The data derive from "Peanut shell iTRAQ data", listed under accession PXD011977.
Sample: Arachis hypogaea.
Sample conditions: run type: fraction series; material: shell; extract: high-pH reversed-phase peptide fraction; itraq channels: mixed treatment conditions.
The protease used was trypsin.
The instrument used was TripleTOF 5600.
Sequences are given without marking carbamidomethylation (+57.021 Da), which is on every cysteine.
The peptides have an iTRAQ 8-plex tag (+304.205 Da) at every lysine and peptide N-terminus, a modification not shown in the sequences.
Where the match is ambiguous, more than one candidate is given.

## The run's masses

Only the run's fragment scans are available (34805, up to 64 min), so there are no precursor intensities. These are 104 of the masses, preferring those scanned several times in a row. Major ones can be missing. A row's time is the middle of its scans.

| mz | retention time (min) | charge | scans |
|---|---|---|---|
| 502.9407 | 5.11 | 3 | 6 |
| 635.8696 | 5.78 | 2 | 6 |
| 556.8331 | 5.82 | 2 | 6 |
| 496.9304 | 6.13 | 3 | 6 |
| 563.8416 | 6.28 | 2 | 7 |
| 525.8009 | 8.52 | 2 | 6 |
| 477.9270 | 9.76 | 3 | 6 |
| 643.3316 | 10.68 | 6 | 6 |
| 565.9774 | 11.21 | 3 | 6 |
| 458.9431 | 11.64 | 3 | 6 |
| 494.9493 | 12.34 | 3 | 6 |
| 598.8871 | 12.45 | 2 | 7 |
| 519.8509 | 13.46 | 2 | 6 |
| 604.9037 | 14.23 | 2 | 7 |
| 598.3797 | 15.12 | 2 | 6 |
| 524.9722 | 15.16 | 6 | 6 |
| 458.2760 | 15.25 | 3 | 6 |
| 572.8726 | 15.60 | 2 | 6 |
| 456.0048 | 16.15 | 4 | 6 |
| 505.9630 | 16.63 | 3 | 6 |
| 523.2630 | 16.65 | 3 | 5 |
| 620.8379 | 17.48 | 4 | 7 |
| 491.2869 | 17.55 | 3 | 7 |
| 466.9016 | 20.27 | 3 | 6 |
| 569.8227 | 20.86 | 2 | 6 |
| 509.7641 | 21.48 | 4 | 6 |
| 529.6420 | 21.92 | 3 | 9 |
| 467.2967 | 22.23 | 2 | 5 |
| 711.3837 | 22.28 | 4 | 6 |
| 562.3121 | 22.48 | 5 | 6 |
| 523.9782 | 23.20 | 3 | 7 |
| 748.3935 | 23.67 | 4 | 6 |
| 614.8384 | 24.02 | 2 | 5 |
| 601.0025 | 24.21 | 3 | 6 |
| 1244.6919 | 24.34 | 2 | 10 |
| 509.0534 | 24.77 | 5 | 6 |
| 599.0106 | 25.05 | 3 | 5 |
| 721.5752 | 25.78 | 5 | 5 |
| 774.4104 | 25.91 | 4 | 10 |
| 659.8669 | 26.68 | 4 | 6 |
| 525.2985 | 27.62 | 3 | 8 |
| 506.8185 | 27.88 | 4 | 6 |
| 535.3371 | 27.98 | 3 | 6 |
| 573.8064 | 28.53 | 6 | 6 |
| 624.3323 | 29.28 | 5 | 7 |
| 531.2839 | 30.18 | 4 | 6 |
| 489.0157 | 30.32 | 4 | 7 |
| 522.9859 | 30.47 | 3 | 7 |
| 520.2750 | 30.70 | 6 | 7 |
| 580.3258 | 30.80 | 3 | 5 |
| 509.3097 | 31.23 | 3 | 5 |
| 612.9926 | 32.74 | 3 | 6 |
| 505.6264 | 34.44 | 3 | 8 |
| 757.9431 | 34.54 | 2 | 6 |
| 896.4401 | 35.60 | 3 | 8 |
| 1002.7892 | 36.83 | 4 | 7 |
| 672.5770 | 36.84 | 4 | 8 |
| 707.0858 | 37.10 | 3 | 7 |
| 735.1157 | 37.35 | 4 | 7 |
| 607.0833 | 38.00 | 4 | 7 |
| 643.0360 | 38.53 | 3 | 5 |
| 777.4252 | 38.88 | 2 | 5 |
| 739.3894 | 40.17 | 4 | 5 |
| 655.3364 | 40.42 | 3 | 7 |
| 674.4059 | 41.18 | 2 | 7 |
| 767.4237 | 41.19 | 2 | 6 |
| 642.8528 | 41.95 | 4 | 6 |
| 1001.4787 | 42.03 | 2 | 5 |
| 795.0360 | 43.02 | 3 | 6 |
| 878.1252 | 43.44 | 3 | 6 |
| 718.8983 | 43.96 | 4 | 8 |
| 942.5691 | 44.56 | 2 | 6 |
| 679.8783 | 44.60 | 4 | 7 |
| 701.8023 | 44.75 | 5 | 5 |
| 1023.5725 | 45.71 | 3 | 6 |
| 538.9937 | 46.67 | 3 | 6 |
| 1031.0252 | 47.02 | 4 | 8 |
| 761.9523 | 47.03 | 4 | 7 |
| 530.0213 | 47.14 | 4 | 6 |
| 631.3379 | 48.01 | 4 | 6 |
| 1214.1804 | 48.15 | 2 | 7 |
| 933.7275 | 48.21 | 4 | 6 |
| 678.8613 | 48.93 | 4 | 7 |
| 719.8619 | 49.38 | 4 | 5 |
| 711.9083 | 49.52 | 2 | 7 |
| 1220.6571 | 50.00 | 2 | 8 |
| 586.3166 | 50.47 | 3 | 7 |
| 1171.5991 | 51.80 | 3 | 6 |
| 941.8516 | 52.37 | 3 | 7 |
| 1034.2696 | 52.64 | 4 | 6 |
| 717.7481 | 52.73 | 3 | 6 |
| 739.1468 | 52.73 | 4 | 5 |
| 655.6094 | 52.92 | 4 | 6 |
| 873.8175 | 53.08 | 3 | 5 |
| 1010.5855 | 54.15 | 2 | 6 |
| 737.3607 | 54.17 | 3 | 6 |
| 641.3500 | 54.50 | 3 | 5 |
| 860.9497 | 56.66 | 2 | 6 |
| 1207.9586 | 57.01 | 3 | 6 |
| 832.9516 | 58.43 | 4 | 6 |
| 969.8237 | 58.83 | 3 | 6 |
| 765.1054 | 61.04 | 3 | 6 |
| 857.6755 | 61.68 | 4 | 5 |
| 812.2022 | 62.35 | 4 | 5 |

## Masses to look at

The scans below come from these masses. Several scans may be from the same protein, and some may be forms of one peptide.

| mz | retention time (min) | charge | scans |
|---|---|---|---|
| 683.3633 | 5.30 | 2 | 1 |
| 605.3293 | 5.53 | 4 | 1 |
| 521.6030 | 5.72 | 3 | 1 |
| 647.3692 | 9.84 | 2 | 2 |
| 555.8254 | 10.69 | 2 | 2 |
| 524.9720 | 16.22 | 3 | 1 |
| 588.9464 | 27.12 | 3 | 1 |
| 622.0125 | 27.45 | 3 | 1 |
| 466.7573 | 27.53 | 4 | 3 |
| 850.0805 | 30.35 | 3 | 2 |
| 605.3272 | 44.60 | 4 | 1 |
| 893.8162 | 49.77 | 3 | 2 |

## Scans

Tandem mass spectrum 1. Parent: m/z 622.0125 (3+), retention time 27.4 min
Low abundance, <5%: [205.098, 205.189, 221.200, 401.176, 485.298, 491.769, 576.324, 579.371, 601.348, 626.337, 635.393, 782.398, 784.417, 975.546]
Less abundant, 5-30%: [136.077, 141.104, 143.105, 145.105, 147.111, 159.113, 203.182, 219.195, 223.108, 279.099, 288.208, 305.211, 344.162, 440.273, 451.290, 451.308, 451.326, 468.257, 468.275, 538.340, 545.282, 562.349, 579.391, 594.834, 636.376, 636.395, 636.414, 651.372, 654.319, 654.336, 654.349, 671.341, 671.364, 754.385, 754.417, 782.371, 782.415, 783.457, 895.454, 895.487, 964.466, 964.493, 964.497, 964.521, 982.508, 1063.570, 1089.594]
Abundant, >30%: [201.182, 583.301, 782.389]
Peak annotations: {"y(1)": 451.326, "y(2)": 579.371, "y(3)": 636.395, "y(4)": 783.457, "b(1)": 468.275, "b(2)": 583.301, "b(3)": 654.336, "b(4)": 782.398, "b(5)": 895.487, "b(6)": 982.508, "y(2)-NH3": 562.349, "b(6)-H2O": 964.497, "b(7)-H2O": 1063.570, "a(1)": 440.273, "a(3)": 626.337, "Imm-Y": 136.077, "cleaved tag": 305.211}
ID: YDAQISVFGQK
Match probability: 99%

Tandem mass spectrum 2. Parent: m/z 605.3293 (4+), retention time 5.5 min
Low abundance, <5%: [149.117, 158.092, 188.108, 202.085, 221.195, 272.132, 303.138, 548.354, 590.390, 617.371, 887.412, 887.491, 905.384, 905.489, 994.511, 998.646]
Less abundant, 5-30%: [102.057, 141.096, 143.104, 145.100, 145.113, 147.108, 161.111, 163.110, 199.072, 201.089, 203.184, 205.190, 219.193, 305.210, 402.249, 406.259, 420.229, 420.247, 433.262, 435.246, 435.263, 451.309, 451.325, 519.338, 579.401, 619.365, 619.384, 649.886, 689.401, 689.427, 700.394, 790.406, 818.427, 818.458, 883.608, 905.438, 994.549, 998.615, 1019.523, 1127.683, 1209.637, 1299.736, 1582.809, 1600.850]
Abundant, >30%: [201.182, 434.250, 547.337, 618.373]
Peak annotations: {"y(1)": 451.325, "y(2)": 883.608, "y(3)": 998.646, "y(4)": 1127.683, "y(6)++": 649.886, "y(7)++": 700.394, "y(9)": 1600.850, "b(1)": 434.250, "b(2)": 547.337, "b(3)": 618.373, "b(4)": 689.401, "b(5)": 818.458, "b(6)": 905.489, "b(7)": 1019.523, "b(6)-H2O": 887.491, "a(1)": 406.259, "a(2)": 519.338, "a(3)": 590.390, "cleaved tag": 305.210}
ID: EIAAESNTGNEDKK
Match probability: 99%

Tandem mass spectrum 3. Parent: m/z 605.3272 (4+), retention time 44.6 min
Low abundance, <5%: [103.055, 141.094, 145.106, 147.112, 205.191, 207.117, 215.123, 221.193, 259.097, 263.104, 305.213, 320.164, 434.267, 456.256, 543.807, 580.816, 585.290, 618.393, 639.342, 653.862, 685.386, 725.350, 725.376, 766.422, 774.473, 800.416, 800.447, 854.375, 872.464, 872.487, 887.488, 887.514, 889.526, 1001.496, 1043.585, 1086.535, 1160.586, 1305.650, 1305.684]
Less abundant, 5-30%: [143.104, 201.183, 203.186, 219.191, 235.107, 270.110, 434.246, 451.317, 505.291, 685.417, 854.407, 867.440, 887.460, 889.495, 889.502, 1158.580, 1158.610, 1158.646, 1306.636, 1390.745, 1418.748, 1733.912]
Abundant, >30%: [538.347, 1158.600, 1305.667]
Peak annotations: {"y(1)": 451.317, "y(2)": 538.347, "y(3)": 685.417, "y(4)": 800.447, "y(5)": 887.488, "b(2)": 505.291, "b(4)": 774.473, "b(5)": 889.502, "b(7)": 1043.585, "b(8)": 1158.610, "b(9)": 1305.667, "b(10)": 1418.748, "b(11)++": 766.422, "b(13)": 1733.912, "b(13)++": 867.440, "b(5)-NH3": 872.487, "int ALRD": 456.256, "cleaved tag": 305.213}
ID: EALRDPGDFLLSDFSK
Match probability: 99%

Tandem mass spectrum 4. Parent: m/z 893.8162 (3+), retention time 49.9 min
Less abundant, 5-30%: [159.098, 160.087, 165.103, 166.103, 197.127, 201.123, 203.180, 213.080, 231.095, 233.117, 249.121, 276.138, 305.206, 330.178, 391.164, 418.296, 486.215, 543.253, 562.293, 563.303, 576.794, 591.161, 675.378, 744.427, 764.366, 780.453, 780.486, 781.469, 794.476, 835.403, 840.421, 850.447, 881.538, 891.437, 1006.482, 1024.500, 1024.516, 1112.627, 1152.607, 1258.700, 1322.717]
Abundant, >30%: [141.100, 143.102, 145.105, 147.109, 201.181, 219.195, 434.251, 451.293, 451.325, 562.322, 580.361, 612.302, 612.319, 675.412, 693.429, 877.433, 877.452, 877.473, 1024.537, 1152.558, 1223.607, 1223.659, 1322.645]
Peak annotations: {"y(1)": 451.325, "y(2)": 580.361, "y(4)": 780.486, "y(5)": 881.538, "y(8)": 1258.700, "b(1)": 434.251, "b(2)": 562.322, "b(3)": 675.412, "b(5)": 877.452, "b(6)": 1024.516, "b(7)": 1152.607, "b(8)": 1223.607, "b(9)": 1322.717, "b(4)-H2O": 744.427, "int DFQ": 391.164}
ID: EQLSDFQAVVFTETSLEK
Match probability: 99%

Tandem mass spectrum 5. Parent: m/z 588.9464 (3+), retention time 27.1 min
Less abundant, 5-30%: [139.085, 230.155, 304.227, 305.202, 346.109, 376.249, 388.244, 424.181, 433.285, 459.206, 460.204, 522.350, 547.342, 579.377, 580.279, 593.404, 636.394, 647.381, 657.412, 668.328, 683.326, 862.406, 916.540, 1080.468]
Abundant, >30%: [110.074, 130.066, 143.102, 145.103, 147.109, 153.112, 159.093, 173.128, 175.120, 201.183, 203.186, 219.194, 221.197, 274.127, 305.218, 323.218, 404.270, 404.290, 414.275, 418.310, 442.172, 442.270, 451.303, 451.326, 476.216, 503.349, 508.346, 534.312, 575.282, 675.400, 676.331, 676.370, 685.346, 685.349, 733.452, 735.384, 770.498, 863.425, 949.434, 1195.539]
Peak annotations: {"y(1)": 175.120, "y(3)": 476.216, "y(4)": 575.282, "y(5)": 676.331, "y(6)": 862.406, "y(7)": 949.434, "y(8)": 1080.468, "y(9)": 1195.539, "b(1)": 442.270, "b(3)": 685.349, "y(3)-NH3": 459.206, "b(3)-NH3": 668.328, "a(1)": 414.275, "Imm-H": 110.074, "Imm-W": 159.093}
ID: HQDMSWTVWDR
Match probability: 90%

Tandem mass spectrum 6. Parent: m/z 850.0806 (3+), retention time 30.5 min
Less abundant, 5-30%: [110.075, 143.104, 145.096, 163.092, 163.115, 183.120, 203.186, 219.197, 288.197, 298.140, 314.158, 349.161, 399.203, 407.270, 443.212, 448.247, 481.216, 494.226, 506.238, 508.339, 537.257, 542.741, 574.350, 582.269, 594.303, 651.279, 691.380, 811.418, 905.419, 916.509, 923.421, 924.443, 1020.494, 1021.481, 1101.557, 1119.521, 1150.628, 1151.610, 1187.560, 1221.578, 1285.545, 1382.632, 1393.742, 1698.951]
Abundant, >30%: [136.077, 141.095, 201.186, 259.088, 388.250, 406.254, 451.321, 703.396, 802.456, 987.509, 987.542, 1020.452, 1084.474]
Peak annotations: {"y(9)": 1084.474, "y(9)++": 542.741, "y(11)": 1285.545, "y(16)++": 923.421, "b(1)": 406.254, "b(3)": 574.350, "b(4)": 703.396, "b(5)": 802.456, "b(6)": 916.509, "b(7)": 987.542, "int PAE": 298.140, "Imm-Y": 136.077}
ID: TPAEVNAYLSNPSEYTNAM(ox)R
Match probability: 90%

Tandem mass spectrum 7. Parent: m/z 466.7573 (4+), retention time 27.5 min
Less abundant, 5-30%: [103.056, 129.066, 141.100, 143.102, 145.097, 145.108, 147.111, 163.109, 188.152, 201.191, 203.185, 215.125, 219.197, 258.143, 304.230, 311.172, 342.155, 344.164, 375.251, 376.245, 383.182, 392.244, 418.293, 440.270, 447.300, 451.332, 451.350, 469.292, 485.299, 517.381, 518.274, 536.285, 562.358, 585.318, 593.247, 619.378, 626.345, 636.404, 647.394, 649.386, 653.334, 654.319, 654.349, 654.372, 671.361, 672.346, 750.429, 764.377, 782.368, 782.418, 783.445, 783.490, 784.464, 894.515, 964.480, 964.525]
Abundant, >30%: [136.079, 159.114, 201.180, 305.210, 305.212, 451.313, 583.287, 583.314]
The same neutral mass as scan 1, at another charge and at about the same time. Shared peaks include that scan's b(2), b(3) and y(3).
Peak annotations: {"y(1)": 451.313, "y(3)": 636.404, "y(4)": 783.490, "y(4)++": 392.244, "y(6)++": 485.299, "b(2)": 583.314, "b(3)": 654.349, "b(4)": 782.418, "y(2)-NH3": 562.358, "y(3)-NH3": 619.378, "b(4)-H2O": 764.377, "b(6)-H2O": 964.525, "a(3)": 626.345, "Imm-Y": 136.079}
ID: YDAQISVFGQK
Match probability: 98%

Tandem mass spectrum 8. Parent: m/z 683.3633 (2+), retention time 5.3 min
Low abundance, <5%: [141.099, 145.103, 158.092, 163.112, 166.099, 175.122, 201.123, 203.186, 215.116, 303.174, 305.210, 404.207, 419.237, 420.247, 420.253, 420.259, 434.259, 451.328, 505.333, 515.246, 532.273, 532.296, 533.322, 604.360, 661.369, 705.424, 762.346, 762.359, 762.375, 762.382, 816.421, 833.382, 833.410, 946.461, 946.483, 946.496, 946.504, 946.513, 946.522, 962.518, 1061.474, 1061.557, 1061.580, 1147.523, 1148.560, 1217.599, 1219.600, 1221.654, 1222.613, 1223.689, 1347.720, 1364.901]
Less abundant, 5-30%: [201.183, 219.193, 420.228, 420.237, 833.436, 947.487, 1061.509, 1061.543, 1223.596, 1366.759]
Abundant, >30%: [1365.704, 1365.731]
Peak annotations: {"y(1)": 175.122, "y(3)": 303.174, "y(5)": 532.273, "y(7)": 762.375, "y(8)": 833.410, "y(9)": 946.496, "b(1)": 420.237, "b(2)": 533.322, "b(3)": 604.360, "b(6)": 962.518, "y(1)-NH3": 158.092, "y(2)-NH3": 215.116, "a(2)": 505.333, "precursor": 1365.731, "cleaved tag": 305.210}
ID: DLATEQTAGR
Match probability: 90%

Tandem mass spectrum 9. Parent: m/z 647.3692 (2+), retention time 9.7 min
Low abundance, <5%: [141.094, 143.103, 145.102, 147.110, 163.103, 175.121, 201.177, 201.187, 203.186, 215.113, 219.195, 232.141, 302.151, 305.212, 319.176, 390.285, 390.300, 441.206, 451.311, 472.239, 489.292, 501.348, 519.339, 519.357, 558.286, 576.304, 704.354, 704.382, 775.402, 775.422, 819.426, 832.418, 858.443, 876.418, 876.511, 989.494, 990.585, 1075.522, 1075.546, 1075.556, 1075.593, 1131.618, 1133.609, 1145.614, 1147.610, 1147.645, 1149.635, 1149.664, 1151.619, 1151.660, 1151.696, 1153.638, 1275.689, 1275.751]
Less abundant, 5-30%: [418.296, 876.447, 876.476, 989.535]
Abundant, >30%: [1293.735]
Peak annotations: {"y(1)": 175.121, "y(2)": 232.141, "y(3)": 319.176, "y(6)": 576.304, "y(8)": 704.382, "y(9)": 775.402, "y(10)": 876.447, "b(1)": 418.296, "b(2)": 519.339, "b(7)": 876.511, "y(2)-NH3": 215.113, "y(3)-NH3": 302.151, "y(10)-H2O": 858.443, "a(1)": 390.300, "precursor": 1293.735, "cleaved tag": 305.212}
ID: ITAGASAVSGR
Match probability: 99%

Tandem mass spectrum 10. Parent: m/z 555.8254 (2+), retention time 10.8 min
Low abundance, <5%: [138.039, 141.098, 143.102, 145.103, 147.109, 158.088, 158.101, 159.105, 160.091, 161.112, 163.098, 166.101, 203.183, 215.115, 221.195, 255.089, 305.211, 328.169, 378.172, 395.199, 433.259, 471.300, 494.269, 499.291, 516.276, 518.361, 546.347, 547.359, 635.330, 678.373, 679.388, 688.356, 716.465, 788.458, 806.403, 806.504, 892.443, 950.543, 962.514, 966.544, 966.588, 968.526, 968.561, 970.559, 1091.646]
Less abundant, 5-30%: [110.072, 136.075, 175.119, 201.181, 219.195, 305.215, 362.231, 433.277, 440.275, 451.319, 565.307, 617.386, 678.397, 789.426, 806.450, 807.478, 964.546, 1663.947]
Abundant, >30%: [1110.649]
Peak annotations: {"y(1)": 175.119, "y(3)": 395.199, "y(4)": 494.269, "y(5)": 565.307, "y(6)": 678.397, "b(1)": 433.277, "b(2)": 546.347, "b(3)": 617.386, "b(4)": 716.465, "y(2)-NH3": 215.115, "y(3)-NH3": 378.172, "a(2)": 518.361, "precursor": 1110.649, "Imm-Y": 136.075, "cleaved tag": 305.211}
ID: QLAVYGR
Match probability: 98%

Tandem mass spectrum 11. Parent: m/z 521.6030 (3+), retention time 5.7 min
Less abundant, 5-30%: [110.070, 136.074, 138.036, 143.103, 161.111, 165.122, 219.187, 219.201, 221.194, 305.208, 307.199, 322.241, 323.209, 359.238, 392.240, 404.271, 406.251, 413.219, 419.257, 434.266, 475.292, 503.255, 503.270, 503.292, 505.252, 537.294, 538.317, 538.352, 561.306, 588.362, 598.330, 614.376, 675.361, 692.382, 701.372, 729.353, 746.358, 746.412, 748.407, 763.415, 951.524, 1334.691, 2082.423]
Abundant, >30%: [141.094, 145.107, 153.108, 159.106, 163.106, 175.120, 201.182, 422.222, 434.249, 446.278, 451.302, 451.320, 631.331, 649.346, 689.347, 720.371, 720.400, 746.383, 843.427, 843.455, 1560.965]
Peak annotations: {"y(1)": 175.120, "y(3)": 359.238, "y(4)": 446.278, "y(5)": 561.306, "y(7)": 689.347, "y(8)": 746.383, "y(9)": 843.427, "y(9)++": 422.222, "b(1)": 434.249, "b(3)": 649.346, "b(4)": 720.371, "y(8)-NH3": 729.353, "y(9)-H2O++": 413.219, "b(2)-H2O": 503.270, "b(3)-H2O": 631.331}
ID: ESQAPGGADSALR
Match probability: 99%

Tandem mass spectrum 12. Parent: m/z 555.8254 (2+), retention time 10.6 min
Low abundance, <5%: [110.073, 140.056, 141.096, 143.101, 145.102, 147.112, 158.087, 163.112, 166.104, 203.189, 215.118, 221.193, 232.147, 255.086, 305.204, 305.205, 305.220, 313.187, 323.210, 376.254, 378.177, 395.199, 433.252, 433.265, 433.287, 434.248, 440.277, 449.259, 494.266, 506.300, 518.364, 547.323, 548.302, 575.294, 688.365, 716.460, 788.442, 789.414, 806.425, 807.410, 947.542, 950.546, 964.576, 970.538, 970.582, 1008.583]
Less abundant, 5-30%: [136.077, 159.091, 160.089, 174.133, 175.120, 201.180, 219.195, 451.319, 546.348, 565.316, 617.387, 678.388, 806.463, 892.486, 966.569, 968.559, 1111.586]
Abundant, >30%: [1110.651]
Same precursor as scan 10 and at about the same time. Shared peaks include that scan's b(2), b(3), b(4), y(1), y(3), y(4), y(5) and y(6).
Peak annotations: {"y(1)": 175.120, "y(3)": 395.199, "y(4)": 494.266, "y(5)": 565.316, "y(6)": 678.388, "b(1)": 433.265, "b(2)": 546.348, "b(3)": 617.387, "b(4)": 716.460, "y(2)-NH3": 215.118, "y(3)-NH3": 378.177, "a(2)": 518.364, "precursor-NH3++": 547.323, "precursor": 1110.651, "Imm-Y": 136.077}
ID: QLAVYGR
Match probability: 95%

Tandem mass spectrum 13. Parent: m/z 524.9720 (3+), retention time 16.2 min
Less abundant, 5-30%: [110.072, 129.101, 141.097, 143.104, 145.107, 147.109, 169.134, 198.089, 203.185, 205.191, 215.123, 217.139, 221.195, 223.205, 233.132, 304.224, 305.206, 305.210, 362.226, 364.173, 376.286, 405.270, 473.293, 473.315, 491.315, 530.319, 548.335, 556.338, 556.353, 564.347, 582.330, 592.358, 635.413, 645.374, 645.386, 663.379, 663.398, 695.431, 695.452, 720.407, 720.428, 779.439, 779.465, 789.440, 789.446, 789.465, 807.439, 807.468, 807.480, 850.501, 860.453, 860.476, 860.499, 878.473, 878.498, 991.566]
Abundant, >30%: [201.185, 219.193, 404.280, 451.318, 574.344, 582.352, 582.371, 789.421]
Peak annotations: {"y(1)": 451.318, "y(2)": 582.352, "y(3)": 695.452, "b(1)": 404.280, "b(2)": 491.315, "b(3)": 592.358, "b(4)": 663.398, "b(5)": 720.428, "b(6)": 807.439, "b(7)": 878.498, "b(8)": 991.566, "y(2)-H2O": 564.347, "b(3)-H2O": 574.344, "b(4)-H2O": 645.386, "b(6)-H2O": 789.440, "b(7)-H2O": 860.476, "a(1)": 376.286, "cleaved tag": 305.210}
ID: VSTAGSALMK
Match probability: 99%

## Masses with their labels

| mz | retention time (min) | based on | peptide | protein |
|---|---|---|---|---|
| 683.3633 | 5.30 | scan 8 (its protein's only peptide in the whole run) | DLATEQTAGR | TOG domain-containing protein (A0A444XB35) (rests on one peptide) |
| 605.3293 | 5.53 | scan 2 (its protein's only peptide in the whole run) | EIAAESNTGNEDKK | RanBD1 domain-containing protein (A0A445CIJ3) (rests on one peptide) |
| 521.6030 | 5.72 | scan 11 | ESQAPGGADSALR | RRM domain-containing protein (A0A444WVS5) |
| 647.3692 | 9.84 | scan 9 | ITAGASAVSGR | RRM domain-containing protein (A0A444WVS5) |
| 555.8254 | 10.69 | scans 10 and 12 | QLAVYGR | E1 ubiquitin-activating enzyme (A0A445C6Y4) |
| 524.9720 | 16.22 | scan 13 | VSTAGSALMK | RRM domain-containing protein (A0A444WVS5) |
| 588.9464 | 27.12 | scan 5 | HQDMSWTVWDR | E1 ubiquitin-activating enzyme (A0A445C6Y4) |
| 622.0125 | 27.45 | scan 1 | YDAQISVFGQK | E1 ubiquitin-activating enzyme (A0A445C6Y4) |
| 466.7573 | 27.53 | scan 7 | YDAQISVFGQK | E1 ubiquitin-activating enzyme (A0A445C6Y4) |
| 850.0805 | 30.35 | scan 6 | TPAEVNAYLSNPSEYTNAM(ox)R | E1 ubiquitin-activating enzyme (A0A445C6Y4) |
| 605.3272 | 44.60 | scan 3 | EALRDPGDFLLSDFSK | E1 ubiquitin-activating enzyme (A0A445C6Y4) |
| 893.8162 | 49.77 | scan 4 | EQLSDFQAVVFTETSLEK | E1 ubiquitin-activating enzyme (A0A445C6Y4) |

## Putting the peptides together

- Scans 1, 3, 4, 5, 6, 7, 10 and 12: 6 peptides of E1 ubiquitin-activating enzyme (Ahy_A07g032472, A0A445C6Y4). These scans cover residues 187-193, 283-300, 440-455, 581-591, 789-808 and 1084-1094 of its 1186 residues.
- Scans 9, 11 and 13: 3 peptides of RRM domain-containing protein (Ahy_Scaffold1g107411, A0A444WVS5). These scans cover residues 93-105, 159-169 and 194-203 of its 281 residues.